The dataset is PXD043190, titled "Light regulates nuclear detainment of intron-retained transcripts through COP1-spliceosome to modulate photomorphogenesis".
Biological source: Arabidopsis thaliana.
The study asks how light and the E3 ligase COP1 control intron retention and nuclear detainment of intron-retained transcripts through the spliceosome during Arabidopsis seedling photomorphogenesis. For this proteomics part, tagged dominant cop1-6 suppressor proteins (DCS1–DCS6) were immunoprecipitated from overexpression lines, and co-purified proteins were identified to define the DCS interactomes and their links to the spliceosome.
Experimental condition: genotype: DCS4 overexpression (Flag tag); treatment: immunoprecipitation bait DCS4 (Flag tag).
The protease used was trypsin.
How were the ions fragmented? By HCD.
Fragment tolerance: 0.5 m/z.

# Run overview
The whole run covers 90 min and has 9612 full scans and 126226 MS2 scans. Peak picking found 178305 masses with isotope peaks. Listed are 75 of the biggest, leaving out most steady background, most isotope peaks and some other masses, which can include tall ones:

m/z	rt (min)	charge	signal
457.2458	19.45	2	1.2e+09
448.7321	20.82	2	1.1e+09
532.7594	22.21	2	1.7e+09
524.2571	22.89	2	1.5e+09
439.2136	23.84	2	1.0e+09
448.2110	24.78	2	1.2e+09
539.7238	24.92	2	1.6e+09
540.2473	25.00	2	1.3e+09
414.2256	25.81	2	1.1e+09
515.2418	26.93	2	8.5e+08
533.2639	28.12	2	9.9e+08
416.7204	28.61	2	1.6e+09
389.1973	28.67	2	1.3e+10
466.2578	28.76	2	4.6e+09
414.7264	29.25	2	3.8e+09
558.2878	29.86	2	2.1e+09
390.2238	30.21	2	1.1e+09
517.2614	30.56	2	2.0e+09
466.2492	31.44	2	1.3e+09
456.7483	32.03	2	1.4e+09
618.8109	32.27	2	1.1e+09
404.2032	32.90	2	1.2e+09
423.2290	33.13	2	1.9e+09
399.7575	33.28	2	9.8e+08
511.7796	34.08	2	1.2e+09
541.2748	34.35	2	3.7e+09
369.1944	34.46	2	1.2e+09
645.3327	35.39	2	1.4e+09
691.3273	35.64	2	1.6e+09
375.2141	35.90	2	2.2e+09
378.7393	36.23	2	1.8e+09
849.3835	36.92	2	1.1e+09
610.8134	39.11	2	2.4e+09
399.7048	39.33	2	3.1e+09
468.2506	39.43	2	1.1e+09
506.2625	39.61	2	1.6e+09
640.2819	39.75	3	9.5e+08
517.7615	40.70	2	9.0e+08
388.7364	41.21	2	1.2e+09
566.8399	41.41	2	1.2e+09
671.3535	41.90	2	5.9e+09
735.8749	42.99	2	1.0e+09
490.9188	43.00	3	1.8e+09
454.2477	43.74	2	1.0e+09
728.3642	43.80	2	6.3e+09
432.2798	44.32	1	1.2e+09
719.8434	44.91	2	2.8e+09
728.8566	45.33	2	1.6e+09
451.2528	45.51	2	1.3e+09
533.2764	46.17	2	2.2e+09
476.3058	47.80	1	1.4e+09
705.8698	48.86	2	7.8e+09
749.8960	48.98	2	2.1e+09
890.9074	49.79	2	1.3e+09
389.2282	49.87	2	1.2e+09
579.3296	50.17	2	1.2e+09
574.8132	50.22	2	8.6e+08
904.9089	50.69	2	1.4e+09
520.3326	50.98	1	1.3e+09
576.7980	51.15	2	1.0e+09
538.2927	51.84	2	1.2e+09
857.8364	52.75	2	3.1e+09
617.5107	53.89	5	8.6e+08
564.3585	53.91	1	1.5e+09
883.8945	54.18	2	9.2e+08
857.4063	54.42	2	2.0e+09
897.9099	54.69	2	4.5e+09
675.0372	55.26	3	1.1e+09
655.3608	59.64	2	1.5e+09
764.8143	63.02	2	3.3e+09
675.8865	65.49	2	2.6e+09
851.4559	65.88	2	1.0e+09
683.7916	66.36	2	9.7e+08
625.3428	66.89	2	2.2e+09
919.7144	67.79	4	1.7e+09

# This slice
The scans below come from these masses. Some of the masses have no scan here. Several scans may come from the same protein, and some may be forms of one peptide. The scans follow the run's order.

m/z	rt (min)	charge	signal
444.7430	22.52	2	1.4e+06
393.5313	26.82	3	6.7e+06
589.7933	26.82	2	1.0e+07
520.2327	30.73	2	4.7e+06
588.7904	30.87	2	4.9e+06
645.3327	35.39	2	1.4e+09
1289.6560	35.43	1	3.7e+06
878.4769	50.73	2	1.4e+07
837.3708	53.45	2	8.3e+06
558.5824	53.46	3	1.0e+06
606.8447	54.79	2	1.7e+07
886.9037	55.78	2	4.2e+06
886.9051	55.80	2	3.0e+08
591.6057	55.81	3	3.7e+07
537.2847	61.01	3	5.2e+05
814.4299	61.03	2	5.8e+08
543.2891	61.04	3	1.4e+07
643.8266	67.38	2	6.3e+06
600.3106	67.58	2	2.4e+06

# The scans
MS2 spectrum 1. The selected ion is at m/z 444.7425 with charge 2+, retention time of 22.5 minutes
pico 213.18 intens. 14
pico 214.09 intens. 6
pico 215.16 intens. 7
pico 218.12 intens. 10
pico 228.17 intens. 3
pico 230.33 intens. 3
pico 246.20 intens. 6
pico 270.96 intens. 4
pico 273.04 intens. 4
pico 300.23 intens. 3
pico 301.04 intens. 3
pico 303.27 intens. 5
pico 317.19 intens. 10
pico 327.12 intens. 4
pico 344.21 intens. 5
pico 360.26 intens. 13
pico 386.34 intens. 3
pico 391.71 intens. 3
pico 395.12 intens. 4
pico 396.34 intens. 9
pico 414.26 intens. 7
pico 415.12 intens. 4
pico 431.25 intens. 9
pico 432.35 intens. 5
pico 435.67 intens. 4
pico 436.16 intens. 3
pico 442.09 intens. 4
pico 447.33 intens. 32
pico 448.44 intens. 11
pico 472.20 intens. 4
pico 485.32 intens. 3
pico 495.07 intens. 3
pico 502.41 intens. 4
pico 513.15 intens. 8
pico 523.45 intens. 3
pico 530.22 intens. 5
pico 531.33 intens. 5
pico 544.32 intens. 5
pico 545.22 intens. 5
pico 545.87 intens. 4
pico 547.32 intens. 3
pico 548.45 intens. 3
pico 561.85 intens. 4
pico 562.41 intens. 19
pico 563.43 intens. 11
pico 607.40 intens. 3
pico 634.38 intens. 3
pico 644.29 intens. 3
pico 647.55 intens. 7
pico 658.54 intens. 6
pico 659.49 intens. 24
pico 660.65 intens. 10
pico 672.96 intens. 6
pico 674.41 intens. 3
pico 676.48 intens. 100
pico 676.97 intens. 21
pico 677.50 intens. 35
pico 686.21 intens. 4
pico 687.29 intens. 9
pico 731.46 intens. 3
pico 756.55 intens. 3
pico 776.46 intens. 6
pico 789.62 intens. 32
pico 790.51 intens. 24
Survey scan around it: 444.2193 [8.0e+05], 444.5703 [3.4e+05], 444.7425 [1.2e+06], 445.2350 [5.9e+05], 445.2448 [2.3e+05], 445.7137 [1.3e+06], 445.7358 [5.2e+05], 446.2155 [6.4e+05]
ID: VLNDSGGVK (prob. 0.95)
From: Glyceraldehyde-3-phosphate dehydrogenase GAPB, chloroplastic (GAPB, P25857)
Fragment assignments:
m/z 213.18: b2
m/z 246.20: y2
m/z 303.27: y3
m/z 360.26: y4
m/z 447.33: y5
m/z 448.44: y5 13C
m/z 544.32: y6-H2O
m/z 562.41: y6
m/z 676.48: y7
m/z 789.62: y8

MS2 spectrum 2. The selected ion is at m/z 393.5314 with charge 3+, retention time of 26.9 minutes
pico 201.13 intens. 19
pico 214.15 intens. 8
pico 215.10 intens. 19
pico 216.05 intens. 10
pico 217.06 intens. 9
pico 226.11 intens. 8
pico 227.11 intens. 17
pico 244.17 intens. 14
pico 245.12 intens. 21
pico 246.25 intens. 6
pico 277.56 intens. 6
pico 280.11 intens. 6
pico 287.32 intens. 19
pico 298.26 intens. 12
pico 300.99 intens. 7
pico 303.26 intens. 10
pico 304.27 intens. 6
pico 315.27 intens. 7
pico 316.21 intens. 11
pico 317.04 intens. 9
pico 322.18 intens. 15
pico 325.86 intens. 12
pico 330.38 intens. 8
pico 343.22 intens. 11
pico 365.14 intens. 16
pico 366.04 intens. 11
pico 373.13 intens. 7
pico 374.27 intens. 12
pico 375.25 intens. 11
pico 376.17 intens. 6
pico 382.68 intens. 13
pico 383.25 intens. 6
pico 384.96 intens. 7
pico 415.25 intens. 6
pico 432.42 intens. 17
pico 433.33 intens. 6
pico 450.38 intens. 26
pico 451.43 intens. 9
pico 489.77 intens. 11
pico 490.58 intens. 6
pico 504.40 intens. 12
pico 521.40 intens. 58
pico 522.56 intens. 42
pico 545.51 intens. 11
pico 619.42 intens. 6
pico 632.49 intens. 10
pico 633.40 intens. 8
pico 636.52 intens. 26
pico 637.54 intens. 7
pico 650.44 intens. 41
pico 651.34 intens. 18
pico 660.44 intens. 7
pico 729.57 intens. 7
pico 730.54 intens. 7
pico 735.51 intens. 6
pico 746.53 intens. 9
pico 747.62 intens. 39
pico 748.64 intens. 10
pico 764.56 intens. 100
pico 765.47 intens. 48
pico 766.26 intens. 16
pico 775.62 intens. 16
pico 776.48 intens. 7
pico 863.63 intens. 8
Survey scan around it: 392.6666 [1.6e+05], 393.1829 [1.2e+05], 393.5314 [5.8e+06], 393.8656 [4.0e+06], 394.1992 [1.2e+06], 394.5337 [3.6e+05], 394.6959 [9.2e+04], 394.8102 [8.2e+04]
ID: AEDVNEAFRK (prob. 0.99)
From: Glyceraldehyde-3-phosphate dehydrogenase GAPB, chloroplastic (GAPB, P25857)
Fragment assignments:
m/z 201.13: b2
m/z 298.26: b3-H2O
m/z 303.26: y2
m/z 316.21: b3
m/z 325.86: y5++
m/z 365.14: b7++
m/z 382.68: y6++
m/z 415.25: b4
m/z 432.42: y7++ or y3-H2O
m/z 450.38: y3
m/z 451.43: y3 13C
m/z 489.77: y8++
m/z 504.40: y4-NH3
m/z 521.40: y4
m/z 545.51: y9-H2O++
m/z 650.44: y5
m/z 651.34: y5 13C
m/z 764.56: y6
m/z 765.47: y6 13C
m/z 863.63: y7

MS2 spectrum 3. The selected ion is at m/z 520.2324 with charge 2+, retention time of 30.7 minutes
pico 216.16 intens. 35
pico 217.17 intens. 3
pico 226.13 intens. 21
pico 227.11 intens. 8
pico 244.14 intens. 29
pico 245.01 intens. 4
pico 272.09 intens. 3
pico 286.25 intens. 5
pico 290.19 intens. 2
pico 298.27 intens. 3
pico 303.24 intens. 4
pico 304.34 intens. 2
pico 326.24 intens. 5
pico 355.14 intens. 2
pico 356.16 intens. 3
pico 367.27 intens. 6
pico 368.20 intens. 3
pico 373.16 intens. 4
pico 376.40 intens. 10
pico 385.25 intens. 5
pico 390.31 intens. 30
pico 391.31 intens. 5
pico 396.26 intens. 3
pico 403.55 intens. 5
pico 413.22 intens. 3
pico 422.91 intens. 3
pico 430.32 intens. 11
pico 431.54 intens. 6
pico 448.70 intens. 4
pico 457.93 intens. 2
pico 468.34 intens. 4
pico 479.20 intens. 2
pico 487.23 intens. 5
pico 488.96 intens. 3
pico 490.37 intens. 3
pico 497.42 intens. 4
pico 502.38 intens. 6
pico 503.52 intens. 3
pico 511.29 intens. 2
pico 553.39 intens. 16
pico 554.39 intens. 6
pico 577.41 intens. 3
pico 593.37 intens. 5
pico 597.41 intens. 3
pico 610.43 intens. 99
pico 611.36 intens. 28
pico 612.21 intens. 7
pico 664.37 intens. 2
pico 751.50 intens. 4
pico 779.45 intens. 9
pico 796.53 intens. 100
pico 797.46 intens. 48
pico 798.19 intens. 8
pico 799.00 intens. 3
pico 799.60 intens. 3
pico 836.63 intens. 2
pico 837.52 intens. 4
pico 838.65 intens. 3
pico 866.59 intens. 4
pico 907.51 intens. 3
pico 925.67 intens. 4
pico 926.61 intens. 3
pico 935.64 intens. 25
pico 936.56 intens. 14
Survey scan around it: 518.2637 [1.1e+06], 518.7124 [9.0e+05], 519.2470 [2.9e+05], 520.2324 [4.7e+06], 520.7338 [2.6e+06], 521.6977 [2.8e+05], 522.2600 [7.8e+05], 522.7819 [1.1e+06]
ID: NEWGYSQR (prob. 0.99)
From: Glyceraldehyde-3-phosphate dehydrogenase GAPB, chloroplastic (GAPB, P25857) (or a close relative)
Fragment assignments:
m/z 216.16: a2
m/z 226.13: b2-H2O
m/z 244.14: b2
m/z 286.25: y2-NH3
m/z 303.24: y2
m/z 390.31: y3
m/z 391.31: y3 13C
m/z 413.22: b3-NH3
m/z 430.32: b3
m/z 487.23: b4
m/z 553.39: y4
m/z 554.39: y4 13C
m/z 593.37: y5-NH3
m/z 610.43: y5
m/z 611.36: y5 13C
m/z 779.45: y6-NH3
m/z 796.53: y6
m/z 797.46: y6 13C
m/z 907.51: y7-H2O

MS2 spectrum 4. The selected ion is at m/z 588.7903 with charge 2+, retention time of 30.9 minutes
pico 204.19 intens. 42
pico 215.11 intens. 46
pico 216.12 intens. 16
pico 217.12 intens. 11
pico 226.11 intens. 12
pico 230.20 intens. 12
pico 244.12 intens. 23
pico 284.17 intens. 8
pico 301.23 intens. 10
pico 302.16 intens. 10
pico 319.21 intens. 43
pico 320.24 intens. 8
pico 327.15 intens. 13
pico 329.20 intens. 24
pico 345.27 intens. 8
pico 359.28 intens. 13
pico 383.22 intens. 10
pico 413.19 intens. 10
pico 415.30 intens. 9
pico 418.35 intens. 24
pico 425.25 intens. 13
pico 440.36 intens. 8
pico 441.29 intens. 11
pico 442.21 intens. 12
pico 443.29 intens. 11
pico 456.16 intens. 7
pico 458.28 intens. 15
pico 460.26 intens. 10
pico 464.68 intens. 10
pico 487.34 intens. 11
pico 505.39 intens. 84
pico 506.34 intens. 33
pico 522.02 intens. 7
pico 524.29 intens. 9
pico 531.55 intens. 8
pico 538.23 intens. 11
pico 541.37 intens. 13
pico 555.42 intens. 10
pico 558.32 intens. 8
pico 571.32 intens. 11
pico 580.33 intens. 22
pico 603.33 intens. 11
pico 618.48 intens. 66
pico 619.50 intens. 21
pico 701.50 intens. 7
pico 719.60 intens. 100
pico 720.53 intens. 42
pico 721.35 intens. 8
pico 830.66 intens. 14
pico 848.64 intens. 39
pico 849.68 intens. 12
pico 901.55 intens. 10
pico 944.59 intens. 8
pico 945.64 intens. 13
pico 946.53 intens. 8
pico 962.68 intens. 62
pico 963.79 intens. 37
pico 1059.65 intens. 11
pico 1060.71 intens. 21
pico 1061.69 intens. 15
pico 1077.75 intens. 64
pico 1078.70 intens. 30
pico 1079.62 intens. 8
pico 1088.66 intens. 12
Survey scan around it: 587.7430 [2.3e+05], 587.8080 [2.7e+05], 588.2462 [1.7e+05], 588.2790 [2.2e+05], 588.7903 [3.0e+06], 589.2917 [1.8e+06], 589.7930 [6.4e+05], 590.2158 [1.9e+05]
ID: VDNETISVDGK (prob. 0.99)
From: Glyceraldehyde-3-phosphate dehydrogenase GAPB, chloroplastic (GAPB, P25857)
Fragment assignments:
m/z 204.19: y2
m/z 215.11: b2
m/z 301.23: a3 or y3-H2O
m/z 319.21: y3
m/z 329.20: b3
m/z 418.35: y4
m/z 440.36: b4-H2O
m/z 441.29: b4-NH3
m/z 458.28: b4
m/z 487.34: y5-H2O
m/z 505.39: y5
m/z 506.34: y5 13C
m/z 541.37: b5-H2O
m/z 618.48: y6
m/z 619.50: y6 13C
m/z 701.50: y7-H2O
m/z 719.60: y7
m/z 720.53: y7 13C
m/z 848.64: y8
m/z 849.68: y8 13C
m/z 944.59: y9-H2O
m/z 945.64: y9-NH3 or a9
m/z 962.68: y9
m/z 963.79: y9 13C
m/z 1059.65: y10-H2O
m/z 1077.75: y10
m/z 1078.70: y10 13C

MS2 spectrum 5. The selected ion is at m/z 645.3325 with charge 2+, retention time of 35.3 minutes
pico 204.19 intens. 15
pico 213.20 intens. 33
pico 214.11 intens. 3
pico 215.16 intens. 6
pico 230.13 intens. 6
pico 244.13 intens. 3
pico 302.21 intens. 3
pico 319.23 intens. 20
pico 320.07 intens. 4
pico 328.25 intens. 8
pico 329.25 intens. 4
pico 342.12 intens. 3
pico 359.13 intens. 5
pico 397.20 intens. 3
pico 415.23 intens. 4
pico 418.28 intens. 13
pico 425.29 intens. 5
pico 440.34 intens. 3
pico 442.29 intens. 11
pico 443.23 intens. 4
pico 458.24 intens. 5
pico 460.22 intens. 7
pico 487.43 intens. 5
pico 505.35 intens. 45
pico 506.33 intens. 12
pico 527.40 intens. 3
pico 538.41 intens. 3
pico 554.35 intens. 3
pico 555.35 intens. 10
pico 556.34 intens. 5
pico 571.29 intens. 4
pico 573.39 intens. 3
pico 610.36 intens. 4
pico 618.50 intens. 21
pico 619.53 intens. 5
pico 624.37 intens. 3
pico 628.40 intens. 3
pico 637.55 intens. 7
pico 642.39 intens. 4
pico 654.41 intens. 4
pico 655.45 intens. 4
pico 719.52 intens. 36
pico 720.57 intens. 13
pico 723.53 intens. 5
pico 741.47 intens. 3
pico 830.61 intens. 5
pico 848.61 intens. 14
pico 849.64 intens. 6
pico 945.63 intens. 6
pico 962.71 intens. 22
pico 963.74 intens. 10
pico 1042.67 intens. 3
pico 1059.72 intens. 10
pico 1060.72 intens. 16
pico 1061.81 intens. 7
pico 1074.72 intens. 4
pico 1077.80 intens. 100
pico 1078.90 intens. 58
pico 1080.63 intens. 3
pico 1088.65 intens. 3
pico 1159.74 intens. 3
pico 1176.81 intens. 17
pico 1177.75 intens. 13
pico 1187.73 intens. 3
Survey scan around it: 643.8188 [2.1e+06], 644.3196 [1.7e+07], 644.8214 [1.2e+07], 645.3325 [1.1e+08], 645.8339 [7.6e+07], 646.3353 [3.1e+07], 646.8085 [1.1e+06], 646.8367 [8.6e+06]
Compared with scan 4, this peptide measures about 113.08 Da heavier. Recurring here: scan 4's y3, y4, y5, y6, y7, y8, y9 and y10. Shifted by that mass: that scan's b2 to 328.25 (b3 here), b3 to 442.29 (b4 here), b4 to 571.29 (b5 here).
ID: IVDNETISVDGK (prob. 0.99)
From: Glyceraldehyde-3-phosphate dehydrogenase GAPB, chloroplastic (GAPB, P25857)
Fragment assignments:
m/z 204.19: y2
m/z 213.20: b2
m/z 302.21: y3-NH3
m/z 319.23: y3
m/z 328.25: b3
m/z 418.28: y4
m/z 425.29: b4-NH3
m/z 442.29: b4
m/z 443.23: b4 13C
m/z 487.43: y5-H2O
m/z 505.35: y5
m/z 506.33: y5 13C
m/z 554.35: b5-NH3
m/z 571.29: b5
m/z 618.50: y6
m/z 619.53: y6 13C
m/z 654.41: b6-H2O
m/z 655.45: b6-NH3
m/z 719.52: y7
m/z 720.57: y7 13C
m/z 848.61: y8
m/z 849.64: y8 13C
m/z 945.63: y9-NH3
m/z 962.71: y9
m/z 963.74: y9 13C
m/z 1077.80: y10
m/z 1078.90: y10 13C
m/z 1176.81: y11
m/z 1177.75: y11 13C

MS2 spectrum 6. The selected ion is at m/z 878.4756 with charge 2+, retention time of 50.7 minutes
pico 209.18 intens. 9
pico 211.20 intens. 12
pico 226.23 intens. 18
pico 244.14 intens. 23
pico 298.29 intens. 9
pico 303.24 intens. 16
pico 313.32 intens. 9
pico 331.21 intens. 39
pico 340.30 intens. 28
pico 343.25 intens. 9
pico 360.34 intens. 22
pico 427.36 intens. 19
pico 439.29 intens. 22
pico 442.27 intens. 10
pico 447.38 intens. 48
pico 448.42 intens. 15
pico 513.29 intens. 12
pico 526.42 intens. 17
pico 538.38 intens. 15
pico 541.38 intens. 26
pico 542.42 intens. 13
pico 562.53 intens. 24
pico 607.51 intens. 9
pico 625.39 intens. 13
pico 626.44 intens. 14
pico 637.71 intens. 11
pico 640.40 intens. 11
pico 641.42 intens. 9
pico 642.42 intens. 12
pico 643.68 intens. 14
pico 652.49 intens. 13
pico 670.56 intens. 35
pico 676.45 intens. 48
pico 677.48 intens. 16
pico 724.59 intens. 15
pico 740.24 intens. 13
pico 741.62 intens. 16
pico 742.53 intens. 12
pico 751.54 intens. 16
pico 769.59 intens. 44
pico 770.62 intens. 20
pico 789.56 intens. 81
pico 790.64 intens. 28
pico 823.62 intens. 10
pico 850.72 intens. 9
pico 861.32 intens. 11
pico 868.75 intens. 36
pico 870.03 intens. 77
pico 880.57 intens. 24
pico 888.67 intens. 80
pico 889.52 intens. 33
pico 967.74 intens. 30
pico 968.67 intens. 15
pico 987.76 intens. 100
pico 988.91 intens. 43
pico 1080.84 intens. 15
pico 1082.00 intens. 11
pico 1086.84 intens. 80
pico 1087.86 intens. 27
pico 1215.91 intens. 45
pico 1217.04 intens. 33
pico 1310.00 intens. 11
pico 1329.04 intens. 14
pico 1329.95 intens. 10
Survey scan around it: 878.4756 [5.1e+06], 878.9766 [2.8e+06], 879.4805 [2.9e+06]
Relative to scan 1, this peptide measures about 867.47 Da heavier. The peaks in common include that scan's y4, y5, y6, y7 and y8. Shifted by that mass: scan 1's b2 to 1080.84 (b10 here).
ID: KDSPLEVVVLNDSGGVK (prob. 0.99)
From: Glyceraldehyde-3-phosphate dehydrogenase GAPB, chloroplastic (GAPB, P25857)
Fragment assignments:
m/z 226.23: b2-H2O
m/z 244.14: b2
m/z 303.24: y3 or a3
m/z 313.32: b3-H2O
m/z 331.21: b3
m/z 360.34: y4
m/z 447.38: y5
m/z 448.42: y5 13C
m/z 541.38: b5
m/z 562.53: y6
m/z 642.42: a6
m/z 652.49: b6-H2O
m/z 670.56: b6
m/z 676.45: y7
m/z 677.48: y7 13C
m/z 741.62: a7
m/z 751.54: b7-H2O
m/z 769.59: b7
m/z 770.62: b7 13C
m/z 789.56: y8
m/z 790.64: y8 13C
m/z 850.72: b8-H2O
m/z 868.75: b8
m/z 888.67: y9
m/z 889.52: y9 13C
m/z 967.74: b9
m/z 968.67: b9 13C
m/z 987.76: y10
m/z 988.91: y10 13C
m/z 1080.84: b10
m/z 1082.00: b10 13C
m/z 1086.84: y11
m/z 1087.86: y11 13C
m/z 1215.91: y12
m/z 1217.04: y12 13C
m/z 1310.00: b12
m/z 1329.04: y13
m/z 1329.95: y13 13C

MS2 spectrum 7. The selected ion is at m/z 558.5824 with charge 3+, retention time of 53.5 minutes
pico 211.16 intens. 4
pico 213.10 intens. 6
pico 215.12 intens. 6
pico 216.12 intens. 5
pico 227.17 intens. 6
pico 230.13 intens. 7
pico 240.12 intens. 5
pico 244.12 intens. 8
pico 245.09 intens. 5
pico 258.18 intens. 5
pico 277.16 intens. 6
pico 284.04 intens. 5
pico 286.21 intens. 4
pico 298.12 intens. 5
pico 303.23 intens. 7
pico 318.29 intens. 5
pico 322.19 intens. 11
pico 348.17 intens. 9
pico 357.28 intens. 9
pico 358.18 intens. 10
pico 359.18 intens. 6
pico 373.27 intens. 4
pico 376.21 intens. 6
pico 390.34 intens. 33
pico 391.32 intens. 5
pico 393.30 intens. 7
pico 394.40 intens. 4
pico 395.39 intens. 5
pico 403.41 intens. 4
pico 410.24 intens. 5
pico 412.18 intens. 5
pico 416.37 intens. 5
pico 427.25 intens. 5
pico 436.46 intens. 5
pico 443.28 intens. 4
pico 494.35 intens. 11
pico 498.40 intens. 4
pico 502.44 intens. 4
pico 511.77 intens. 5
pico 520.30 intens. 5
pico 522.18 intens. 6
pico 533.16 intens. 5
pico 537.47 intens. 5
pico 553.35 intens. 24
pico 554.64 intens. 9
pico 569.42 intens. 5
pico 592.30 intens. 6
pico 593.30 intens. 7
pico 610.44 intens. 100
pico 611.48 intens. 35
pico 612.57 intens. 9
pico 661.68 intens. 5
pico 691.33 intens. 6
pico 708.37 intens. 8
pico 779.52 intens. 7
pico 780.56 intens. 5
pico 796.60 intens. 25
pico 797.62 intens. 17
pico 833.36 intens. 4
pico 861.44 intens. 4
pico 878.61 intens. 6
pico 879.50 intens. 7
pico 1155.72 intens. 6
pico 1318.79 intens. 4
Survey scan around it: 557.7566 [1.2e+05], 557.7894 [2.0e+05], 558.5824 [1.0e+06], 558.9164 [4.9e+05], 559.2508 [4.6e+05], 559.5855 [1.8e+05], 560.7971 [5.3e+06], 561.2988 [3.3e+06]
Relative to scan 3, the neutral mass is about 634.28 Da heavier. The peaks in common include that scan's y2, y3, y4, y5 and y6. Moved by the same mass: scan 3's b2 to 878.61 (b7 here).
ID: VAWYDNEWGYSQR (prob. 0.99)
From: Glyceraldehyde-3-phosphate dehydrogenase GAPB, chloroplastic (GAPB, P25857)
Fragment assignments:
m/z 286.21: y2-NH3
m/z 303.23: y2
m/z 357.28: b3
m/z 373.27: y3-NH3
m/z 390.34: y3
m/z 391.32: y3 13C
m/z 553.35: y4
m/z 610.44: y5
m/z 611.48: y5 13C
m/z 796.60: y6
m/z 861.44: b7-NH3
m/z 878.61: b7

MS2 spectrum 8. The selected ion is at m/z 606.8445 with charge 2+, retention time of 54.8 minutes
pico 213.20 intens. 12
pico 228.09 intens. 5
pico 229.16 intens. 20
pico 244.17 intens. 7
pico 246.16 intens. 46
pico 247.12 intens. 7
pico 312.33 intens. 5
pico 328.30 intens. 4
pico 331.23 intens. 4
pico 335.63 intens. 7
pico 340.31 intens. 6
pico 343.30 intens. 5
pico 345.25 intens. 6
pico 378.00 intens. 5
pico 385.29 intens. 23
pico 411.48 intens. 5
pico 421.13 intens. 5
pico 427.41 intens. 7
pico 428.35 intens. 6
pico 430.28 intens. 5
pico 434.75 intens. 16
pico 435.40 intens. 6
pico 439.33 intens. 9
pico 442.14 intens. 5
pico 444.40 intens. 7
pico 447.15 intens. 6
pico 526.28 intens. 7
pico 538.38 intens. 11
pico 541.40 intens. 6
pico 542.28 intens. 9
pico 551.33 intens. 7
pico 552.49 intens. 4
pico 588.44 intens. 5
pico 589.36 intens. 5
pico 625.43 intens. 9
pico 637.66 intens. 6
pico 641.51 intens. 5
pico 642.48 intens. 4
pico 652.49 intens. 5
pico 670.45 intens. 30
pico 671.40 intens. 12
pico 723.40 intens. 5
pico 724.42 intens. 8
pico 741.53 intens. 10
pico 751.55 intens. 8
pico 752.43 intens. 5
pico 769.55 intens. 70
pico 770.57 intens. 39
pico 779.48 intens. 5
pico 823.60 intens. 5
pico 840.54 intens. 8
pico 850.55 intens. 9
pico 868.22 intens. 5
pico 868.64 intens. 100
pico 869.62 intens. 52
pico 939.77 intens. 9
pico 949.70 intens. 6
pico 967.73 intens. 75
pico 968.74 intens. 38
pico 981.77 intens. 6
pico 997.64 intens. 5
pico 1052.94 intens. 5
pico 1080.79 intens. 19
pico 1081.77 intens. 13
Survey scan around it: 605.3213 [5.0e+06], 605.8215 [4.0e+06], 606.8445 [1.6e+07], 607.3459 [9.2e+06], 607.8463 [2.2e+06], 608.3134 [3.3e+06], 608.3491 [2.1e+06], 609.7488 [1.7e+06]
Compared with scan 6, this peptide measures about 543.26 Da lighter. Shared peaks include that scan's b2, b3, b5, b6, b7, b8, b9 and b10. Moved by the same mass: scan 6's y8 to 246.16 (y2 here), y9 to 345.25 (y3 here), y10 to 444.40 (y4 here).
ID: KDSPLEVVVLN (prob. 0.99)
From: Glyceraldehyde-3-phosphate dehydrogenase GAPB, chloroplastic (GAPB, P25857)
Fragment assignments:
m/z 229.16: y2-NH3
m/z 244.17: b2
m/z 246.16: y2
m/z 328.30: y3-NH3
m/z 331.23: b3
m/z 345.25: y3
m/z 385.29: b7++
m/z 427.41: y4-NH3
m/z 428.35: b4
m/z 444.40: y4
m/z 541.40: b5
m/z 652.49: b6-H2O
m/z 670.45: b6
m/z 671.40: b6 13C
m/z 741.53: a7
m/z 751.55: b7-H2O
m/z 769.55: b7
m/z 770.57: b7 13C
m/z 850.55: b8-H2O
m/z 868.64: b8
m/z 869.62: b8 13C
m/z 949.70: b9-H2O
m/z 967.73: b9
m/z 968.74: b9 13C
m/z 1080.79: b10
m/z 1081.77: b10 13C

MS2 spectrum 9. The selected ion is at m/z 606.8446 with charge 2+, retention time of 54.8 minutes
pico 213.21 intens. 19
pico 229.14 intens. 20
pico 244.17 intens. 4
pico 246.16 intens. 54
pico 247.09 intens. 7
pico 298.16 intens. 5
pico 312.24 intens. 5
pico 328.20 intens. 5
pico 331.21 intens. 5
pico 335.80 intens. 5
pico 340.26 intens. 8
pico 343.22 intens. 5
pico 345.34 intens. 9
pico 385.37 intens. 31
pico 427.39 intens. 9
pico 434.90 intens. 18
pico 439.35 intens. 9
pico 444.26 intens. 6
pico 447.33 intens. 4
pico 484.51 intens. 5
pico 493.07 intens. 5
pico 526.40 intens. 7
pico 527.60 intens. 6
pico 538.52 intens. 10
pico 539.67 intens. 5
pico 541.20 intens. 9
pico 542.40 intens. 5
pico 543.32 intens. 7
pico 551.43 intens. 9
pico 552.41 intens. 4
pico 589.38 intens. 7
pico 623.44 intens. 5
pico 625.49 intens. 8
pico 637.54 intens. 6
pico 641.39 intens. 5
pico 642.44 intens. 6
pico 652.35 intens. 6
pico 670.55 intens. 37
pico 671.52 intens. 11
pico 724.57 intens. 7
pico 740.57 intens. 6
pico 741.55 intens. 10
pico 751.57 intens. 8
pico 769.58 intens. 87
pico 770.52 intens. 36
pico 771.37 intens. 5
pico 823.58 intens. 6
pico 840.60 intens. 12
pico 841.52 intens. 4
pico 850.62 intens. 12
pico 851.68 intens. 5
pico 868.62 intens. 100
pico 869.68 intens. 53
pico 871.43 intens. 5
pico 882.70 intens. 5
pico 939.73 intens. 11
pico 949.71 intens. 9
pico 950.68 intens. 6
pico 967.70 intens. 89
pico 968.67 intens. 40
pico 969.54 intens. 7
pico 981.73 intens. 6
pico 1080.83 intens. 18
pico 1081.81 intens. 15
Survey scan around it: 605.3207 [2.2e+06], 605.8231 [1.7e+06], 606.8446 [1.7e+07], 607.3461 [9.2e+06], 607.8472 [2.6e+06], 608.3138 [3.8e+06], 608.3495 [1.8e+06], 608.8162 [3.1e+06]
The same precursor as scan 8 and at about the same time. The peaks in common include that scan's b7, b7++, b8, b9, b10, y2, y3 and y4.
ID: KDSPLEVVVLN (prob. 0.99)
From: Glyceraldehyde-3-phosphate dehydrogenase GAPB, chloroplastic (GAPB, P25857)
Fragment assignments:
m/z 229.14: y2-NH3
m/z 244.17: b2
m/z 246.16: y2
m/z 331.21: b3
m/z 345.34: y3
m/z 385.37: b7++
m/z 427.39: y4-NH3
m/z 434.90: b8++
m/z 444.26: y4
m/z 526.40: y5-NH3
m/z 541.20: b10++ or b5
m/z 642.44: a6
m/z 652.35: b6-H2O
m/z 670.55: b6
m/z 671.52: b6 13C
m/z 741.55: a7
m/z 751.57: b7-H2O
m/z 769.58: b7
m/z 770.52: b7 13C
m/z 840.60: a8
m/z 850.62: b8-H2O
m/z 868.62: b8
m/z 869.68: b8 13C
m/z 882.70: y8
m/z 939.73: a9
m/z 949.71: b9-H2O
m/z 967.70: b9
m/z 968.67: b9 13C
m/z 1080.83: b10
m/z 1081.81: b10 13C

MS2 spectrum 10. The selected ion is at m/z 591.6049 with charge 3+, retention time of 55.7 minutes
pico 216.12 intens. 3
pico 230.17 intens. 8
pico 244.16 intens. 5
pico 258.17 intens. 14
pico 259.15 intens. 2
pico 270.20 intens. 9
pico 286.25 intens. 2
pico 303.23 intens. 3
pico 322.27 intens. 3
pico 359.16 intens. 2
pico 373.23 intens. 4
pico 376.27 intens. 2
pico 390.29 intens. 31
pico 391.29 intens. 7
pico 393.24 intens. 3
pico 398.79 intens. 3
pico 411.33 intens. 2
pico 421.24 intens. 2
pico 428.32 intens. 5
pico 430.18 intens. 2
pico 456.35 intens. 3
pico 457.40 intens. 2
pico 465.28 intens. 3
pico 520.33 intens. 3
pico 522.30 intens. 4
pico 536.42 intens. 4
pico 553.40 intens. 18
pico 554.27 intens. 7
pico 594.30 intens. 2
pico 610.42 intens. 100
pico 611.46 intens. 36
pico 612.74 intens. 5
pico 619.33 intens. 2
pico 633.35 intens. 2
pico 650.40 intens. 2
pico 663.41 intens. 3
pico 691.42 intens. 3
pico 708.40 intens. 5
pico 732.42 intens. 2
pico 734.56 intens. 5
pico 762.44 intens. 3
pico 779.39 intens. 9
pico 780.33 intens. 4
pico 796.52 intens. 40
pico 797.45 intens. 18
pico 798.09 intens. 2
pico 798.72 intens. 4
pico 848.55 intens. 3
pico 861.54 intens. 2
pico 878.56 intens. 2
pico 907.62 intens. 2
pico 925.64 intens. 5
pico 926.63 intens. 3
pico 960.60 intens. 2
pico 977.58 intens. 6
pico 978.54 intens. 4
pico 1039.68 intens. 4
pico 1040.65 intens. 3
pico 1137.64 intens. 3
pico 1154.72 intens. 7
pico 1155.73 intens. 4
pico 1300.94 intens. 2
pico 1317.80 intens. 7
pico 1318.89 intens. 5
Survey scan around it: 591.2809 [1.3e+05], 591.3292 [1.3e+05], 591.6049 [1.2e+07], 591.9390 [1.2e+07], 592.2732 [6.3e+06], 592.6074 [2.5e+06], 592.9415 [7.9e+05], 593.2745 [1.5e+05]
Against scan 7, this peptide measures about 99.07 Da heavier. Shared peaks include scan 7's y2, y3, y4, y5 and y6. Moved by the same mass: scan 7's b3 to 456.35 (b4 here), b7 to 977.58 (b8 here).
ID: VVAWYDNEWGYSQR (prob. 0.99)
From: Glyceraldehyde-3-phosphate dehydrogenase GAPB, chloroplastic (GAPB, P25857)
Fragment assignments:
m/z 270.20: b3
m/z 286.25: y2-NH3
m/z 303.23: y2
m/z 390.29: y3
m/z 391.29: y3 13C
m/z 456.35: b4
m/z 520.33: y8++
m/z 536.42: y4-NH3
m/z 553.40: y4
m/z 554.27: y4 13C
m/z 610.42: y5
m/z 611.46: y5 13C
m/z 734.56: b6
m/z 796.52: y6
m/z 797.45: y6 13C
m/z 848.55: b7
m/z 925.64: y7
m/z 926.63: y7 13C
m/z 977.58: b8
m/z 978.54: b8 13C
m/z 1039.68: y8
m/z 1040.65: y8 13C
m/z 1154.72: y9
m/z 1155.73: y9 13C
m/z 1317.80: y10
m/z 1318.89: y10 13C

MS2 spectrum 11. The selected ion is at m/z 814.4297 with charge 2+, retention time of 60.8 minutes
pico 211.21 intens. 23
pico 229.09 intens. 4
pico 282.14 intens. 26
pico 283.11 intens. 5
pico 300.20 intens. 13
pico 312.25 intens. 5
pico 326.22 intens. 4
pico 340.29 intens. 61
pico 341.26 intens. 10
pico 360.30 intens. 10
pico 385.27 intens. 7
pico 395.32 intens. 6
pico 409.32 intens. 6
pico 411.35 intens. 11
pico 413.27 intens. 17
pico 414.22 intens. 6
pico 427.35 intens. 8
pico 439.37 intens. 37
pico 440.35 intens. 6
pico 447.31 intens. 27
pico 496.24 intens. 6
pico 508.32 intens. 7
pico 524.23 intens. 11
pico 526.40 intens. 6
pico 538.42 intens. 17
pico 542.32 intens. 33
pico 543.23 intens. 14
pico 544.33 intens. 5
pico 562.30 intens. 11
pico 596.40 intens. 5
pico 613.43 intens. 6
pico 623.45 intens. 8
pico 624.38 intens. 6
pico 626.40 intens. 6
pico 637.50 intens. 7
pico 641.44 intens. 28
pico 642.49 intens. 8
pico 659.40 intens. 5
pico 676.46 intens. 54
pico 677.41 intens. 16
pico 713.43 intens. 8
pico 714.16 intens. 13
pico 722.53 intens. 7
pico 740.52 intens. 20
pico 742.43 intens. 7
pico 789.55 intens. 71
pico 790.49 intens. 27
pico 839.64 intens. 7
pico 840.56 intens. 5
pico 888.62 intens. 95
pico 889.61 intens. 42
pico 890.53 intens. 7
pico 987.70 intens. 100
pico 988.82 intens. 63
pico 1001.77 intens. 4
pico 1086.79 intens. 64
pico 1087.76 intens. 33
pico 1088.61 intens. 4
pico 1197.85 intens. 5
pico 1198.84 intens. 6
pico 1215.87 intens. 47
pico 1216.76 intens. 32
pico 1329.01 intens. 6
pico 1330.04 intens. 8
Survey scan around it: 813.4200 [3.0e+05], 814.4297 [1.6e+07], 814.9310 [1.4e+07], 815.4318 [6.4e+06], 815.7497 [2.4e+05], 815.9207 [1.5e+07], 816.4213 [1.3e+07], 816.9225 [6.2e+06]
Compared with scan 6, the neutral mass is about 128.09 Da lighter. Recurring here: that scan's y6, y7, y8, y9, y10, y11, y12 and y13. Shifted by that mass: that scan's b5 to 413.27 (b4 here), b6 to 542.32 (b5 here), b7 to 641.44 (b6 here), b8 to 740.52 (b7 here), b9 to 839.64 (b8 here).
ID: DSPLEVVVLNDSGGVK (prob. 0.99)
From: Glyceraldehyde-3-phosphate dehydrogenase GAPB, chloroplastic (GAPB, P25857)
Fragment assignments:
m/z 282.14: b3-H2O
m/z 300.20: b3
m/z 360.30: y4
m/z 385.27: a4
m/z 413.27: b4
m/z 414.22: b4 13C
m/z 447.31: y5
m/z 524.23: b5-H2O
m/z 542.32: b5
m/z 543.23: b5 13C
m/z 562.30: y6
m/z 613.43: a6
m/z 623.45: b6-H2O
m/z 641.44: b6
m/z 642.49: b6 13C
m/z 659.40: y7-NH3
m/z 676.46: y7
m/z 677.41: y7 13C
m/z 713.43: y14++
m/z 722.53: b7-H2O
m/z 740.52: b7
m/z 789.55: y8
m/z 790.49: y8 13C
m/z 839.64: b8
m/z 888.62: y9
m/z 889.61: y9 13C
m/z 987.70: y10
m/z 988.82: y10 13C
m/z 1086.79: y11
m/z 1087.76: y11 13C
m/z 1197.85: y12-H2O
m/z 1198.84: y12-NH3
m/z 1215.87: y12
m/z 1216.76: y12 13C
m/z 1329.01: y13

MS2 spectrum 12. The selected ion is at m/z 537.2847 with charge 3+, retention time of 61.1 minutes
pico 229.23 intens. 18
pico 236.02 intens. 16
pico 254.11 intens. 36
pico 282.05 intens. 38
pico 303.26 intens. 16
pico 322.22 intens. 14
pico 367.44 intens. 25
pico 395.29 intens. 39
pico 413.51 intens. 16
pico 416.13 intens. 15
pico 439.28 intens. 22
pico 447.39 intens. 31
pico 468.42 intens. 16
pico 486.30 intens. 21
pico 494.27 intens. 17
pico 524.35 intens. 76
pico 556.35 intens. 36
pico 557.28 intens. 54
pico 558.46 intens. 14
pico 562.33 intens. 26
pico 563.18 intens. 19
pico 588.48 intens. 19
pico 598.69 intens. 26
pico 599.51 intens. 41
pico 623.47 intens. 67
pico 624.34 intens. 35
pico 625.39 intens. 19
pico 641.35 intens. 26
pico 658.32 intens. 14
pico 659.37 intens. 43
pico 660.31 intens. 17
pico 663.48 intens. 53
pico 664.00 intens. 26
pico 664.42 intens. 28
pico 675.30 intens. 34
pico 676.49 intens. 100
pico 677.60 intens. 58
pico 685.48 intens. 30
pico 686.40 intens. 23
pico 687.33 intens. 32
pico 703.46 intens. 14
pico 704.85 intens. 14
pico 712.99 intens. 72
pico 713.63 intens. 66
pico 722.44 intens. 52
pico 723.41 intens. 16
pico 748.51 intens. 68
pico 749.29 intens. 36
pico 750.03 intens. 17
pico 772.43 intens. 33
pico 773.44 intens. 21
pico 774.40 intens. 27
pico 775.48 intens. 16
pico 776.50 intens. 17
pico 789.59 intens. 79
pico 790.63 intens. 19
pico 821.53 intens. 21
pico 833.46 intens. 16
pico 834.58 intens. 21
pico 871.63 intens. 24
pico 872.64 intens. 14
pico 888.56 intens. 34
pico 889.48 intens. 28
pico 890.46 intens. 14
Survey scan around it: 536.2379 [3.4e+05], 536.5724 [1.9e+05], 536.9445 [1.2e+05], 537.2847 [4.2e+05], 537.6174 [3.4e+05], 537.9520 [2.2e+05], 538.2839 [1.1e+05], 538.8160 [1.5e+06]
ID: DSPLE(-18.01)VVVLNDSGGVK (prob. 0.40); alternatively D(-18.01)SPLEVVVLNDSGGVK (prob. 0.30); alternatively DS(-18.01)PLEVVVLNDSGGVK (prob. 0.15)
Same sequence; the site is what is uncertain.
From: Glyceraldehyde-3-phosphate dehydrogenase GAPB, chloroplastic (GAPB, P25857)
Fragment assignments (best match):
m/z 229.23: y2-NH3
m/z 303.26: y3
m/z 395.29: y8++ or b4-H2O
m/z 447.39: y5
m/z 524.35: b5
m/z 562.33: y6
m/z 599.51: y12++
m/z 623.47: b6
m/z 624.34: b6 13C
m/z 676.49: y7
m/z 677.60: y7 13C
m/z 704.85: y14++
m/z 722.44: b7
m/z 723.41: b7 13C
m/z 789.59: y8
m/z 790.63: y8 13C
m/z 821.53: b8
m/z 888.56: y9

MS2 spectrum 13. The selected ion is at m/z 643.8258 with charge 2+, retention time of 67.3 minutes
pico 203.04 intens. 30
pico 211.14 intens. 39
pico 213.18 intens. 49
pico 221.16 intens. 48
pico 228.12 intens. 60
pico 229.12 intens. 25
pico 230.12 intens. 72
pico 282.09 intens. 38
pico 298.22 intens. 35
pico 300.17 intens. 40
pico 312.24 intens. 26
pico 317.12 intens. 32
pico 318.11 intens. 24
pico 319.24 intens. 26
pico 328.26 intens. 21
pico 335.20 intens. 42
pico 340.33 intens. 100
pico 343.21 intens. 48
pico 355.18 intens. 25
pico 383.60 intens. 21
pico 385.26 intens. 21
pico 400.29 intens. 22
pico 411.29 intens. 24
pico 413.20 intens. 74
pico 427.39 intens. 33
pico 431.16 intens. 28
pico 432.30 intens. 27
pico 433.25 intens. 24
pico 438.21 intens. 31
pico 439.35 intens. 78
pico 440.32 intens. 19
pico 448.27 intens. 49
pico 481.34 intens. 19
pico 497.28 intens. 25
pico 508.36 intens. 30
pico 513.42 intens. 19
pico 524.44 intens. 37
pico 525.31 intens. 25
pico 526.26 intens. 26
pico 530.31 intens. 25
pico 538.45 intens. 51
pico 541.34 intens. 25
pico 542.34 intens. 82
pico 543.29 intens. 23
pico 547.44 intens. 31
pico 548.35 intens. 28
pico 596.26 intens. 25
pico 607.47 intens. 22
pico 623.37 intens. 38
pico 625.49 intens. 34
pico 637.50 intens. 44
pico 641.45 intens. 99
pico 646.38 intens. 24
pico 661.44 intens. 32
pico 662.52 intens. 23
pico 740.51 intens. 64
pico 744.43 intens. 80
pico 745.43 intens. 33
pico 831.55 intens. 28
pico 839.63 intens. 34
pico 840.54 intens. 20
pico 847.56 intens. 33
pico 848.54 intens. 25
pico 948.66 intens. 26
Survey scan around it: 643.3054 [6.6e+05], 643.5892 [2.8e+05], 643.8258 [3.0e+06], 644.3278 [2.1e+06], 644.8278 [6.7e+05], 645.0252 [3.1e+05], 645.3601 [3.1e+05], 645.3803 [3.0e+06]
Relative to scan 11, the neutral mass is about 341.21 Da lighter. Recurring here: that scan's b3, b4, b5, b6, b7 and b8. Shifted by that mass: scan 11's y6 to 221.16 (y2 here), y7 to 335.20 (y3 here), y8 to 448.27 (y4 here), y9 to 547.44 (y5 here), y10 to 646.38 (y6 here).
ID: DSPLEVVVLNDS (prob. 0.99)
From: Glyceraldehyde-3-phosphate dehydrogenase GAPB, chloroplastic (GAPB, P25857)
Fragment assignments:
m/z 203.04: b2
m/z 221.16: y2
m/z 300.17: b3
m/z 335.20: y3
m/z 385.26: a4
m/z 413.20: b4
m/z 448.27: y4
m/z 530.31: y5-NH3
m/z 542.34: b5
m/z 543.29: b5 13C
m/z 547.44: y5
m/z 623.37: b6-H2O
m/z 641.45: b6
m/z 646.38: y6
m/z 740.51: b7
m/z 839.63: b8
m/z 840.54: b8 13C

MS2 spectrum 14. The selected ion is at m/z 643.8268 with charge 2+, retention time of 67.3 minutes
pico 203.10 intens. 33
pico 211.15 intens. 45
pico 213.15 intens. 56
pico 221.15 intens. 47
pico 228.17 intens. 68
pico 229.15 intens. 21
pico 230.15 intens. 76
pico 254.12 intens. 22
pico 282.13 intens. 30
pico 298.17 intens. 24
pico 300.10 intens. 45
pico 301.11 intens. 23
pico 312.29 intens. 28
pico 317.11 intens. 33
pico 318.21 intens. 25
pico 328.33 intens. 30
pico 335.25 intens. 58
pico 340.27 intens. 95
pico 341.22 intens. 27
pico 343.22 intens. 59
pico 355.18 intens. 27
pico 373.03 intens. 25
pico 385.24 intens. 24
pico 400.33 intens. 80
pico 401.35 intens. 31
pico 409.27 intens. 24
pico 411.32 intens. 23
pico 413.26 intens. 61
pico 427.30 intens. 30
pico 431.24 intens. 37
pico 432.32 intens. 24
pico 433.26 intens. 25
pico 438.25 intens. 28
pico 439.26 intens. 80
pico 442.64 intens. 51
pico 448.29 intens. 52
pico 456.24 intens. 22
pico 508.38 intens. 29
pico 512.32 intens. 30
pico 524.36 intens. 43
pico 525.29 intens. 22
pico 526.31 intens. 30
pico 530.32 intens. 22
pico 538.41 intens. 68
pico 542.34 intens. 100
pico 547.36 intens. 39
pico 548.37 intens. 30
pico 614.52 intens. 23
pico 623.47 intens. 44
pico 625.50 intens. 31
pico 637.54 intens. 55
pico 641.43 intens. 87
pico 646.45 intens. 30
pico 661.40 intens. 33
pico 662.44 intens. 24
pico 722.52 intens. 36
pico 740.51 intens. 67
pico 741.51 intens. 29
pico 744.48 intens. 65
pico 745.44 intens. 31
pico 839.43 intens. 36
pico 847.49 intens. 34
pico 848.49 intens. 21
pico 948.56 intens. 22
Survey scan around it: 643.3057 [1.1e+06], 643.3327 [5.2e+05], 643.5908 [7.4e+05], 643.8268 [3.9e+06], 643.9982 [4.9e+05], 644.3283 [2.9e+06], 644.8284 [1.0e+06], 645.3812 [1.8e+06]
The same precursor as scan 13 and at about the same time. The peaks in common include that scan's b6, b7, b8, y2, y3, y4, y5 and y6.
ID: DSPLEVVVLNDS (prob. 0.99)
From: Glyceraldehyde-3-phosphate dehydrogenase GAPB, chloroplastic (GAPB, P25857)
Fragment assignments:
m/z 203.10: b2
m/z 221.15: y2
m/z 282.13: b3-H2O
m/z 300.10: b3
m/z 335.25: y3
m/z 385.24: a4
m/z 413.26: b4
m/z 448.29: y4
m/z 524.36: b5-H2O
m/z 530.32: y5-NH3
m/z 542.34: b5
m/z 547.36: y5
m/z 641.43: b6
m/z 646.45: y6
m/z 740.51: b7
m/z 741.51: b7 13C
m/z 745.44: y7
m/z 839.43: b8

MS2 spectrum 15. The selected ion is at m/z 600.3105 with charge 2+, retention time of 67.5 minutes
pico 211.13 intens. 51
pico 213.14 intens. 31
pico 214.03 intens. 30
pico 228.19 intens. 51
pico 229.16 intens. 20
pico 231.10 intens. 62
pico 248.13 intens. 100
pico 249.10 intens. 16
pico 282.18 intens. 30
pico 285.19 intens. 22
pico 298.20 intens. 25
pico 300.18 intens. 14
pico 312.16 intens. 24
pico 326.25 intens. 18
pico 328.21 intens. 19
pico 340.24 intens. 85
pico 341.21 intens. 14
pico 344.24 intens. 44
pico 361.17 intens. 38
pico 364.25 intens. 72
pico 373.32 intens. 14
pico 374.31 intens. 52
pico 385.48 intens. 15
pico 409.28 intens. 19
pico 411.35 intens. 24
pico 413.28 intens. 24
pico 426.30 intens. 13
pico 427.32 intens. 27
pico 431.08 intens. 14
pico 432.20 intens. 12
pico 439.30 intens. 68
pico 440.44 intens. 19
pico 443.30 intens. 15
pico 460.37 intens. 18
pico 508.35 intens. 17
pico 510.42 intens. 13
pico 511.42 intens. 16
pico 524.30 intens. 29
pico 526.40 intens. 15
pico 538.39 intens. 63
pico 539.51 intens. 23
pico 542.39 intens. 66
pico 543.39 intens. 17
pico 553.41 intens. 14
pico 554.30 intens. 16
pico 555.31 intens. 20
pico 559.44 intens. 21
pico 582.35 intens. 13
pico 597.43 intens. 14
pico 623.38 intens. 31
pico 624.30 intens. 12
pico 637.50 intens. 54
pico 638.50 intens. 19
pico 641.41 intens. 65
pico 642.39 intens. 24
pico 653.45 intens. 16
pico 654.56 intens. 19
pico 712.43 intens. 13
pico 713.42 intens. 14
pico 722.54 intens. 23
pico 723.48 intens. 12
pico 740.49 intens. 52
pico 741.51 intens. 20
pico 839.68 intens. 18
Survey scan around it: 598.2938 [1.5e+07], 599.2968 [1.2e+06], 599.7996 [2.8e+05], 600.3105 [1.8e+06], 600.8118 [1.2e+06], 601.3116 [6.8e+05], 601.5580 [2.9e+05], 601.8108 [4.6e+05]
Compared with scan 13, the neutral mass is about 87.03 Da lighter. The peaks in common include scan 13's b3, b4, b5, b6 and b7. Moved by the same mass: that scan's y3 to 248.13 (y2 here), y4 to 361.17 (y3 here), y5 to 460.37 (y4 here), y6 to 559.44 (y5 here).
ID: DSPLEVVVLND (prob. 0.99)
From: Glyceraldehyde-3-phosphate dehydrogenase GAPB, chloroplastic (GAPB, P25857)
Fragment assignments:
m/z 248.13: y2
m/z 282.18: b3-H2O
m/z 300.18: b3
m/z 361.17: y3
m/z 413.28: b4
m/z 443.30: y4-NH3
m/z 460.37: y4
m/z 524.30: b5-H2O
m/z 542.39: b5
m/z 543.39: b5 13C
m/z 559.44: y5
m/z 623.38: b6-H2O
m/z 624.30: b6-H2O 13C
m/z 641.41: b6
m/z 642.39: b6 13C
m/z 722.54: b7-H2O
m/z 723.48: b7-H2O 13C
m/z 740.49: b7
m/z 741.51: b7 13C

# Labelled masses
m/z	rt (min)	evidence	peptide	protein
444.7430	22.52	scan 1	VLNDSGGVK	GAPB
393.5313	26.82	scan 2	AEDVNEAFRK	GAPB
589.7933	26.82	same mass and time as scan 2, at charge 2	AEDVNEAFRK	GAPB
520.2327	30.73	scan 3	NEWGYSQR	GAPB (or a close relative)
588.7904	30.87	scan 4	VDNETISVDGK	GAPB
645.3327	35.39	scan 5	IVDNETISVDGK	GAPB
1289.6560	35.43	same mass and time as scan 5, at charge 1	IVDNETISVDGK	GAPB
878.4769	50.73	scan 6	KDSPLEVVVLNDSGGVK	GAPB
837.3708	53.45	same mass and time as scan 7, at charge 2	VAWYDNEWGYSQR	GAPB
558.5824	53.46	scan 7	VAWYDNEWGYSQR	GAPB
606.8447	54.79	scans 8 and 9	KDSPLEVVVLN	GAPB
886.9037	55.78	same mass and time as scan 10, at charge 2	VVAWYDNEWGYSQR	GAPB
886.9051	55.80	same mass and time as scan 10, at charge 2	VVAWYDNEWGYSQR	GAPB
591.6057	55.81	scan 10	VVAWYDNEWGYSQR	GAPB
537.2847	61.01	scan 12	DSPLE(-18.01)VVVLNDSGGVK (site uncertain)	GAPB
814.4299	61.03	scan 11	DSPLEVVVLNDSGGVK	GAPB
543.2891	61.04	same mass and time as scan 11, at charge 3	DSPLEVVVLNDSGGVK	GAPB
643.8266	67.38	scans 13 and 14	DSPLEVVVLNDS	GAPB
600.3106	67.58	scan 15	DSPLEVVVLND	GAPB

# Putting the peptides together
- Scans 1, 2, 3, 4, 5, 6, 7, 8, 9, 10, 11, 12, 13, 14 and 15: 12 peptides of Glyceraldehyde-3-phosphate dehydrogenase GAPB, chloroplastic (GAPB, P25857). These scans cover residues 104-120, 141-152, 338-347 and 393-406 of its 447 residues. 1 of the peptides could also come from a close relative.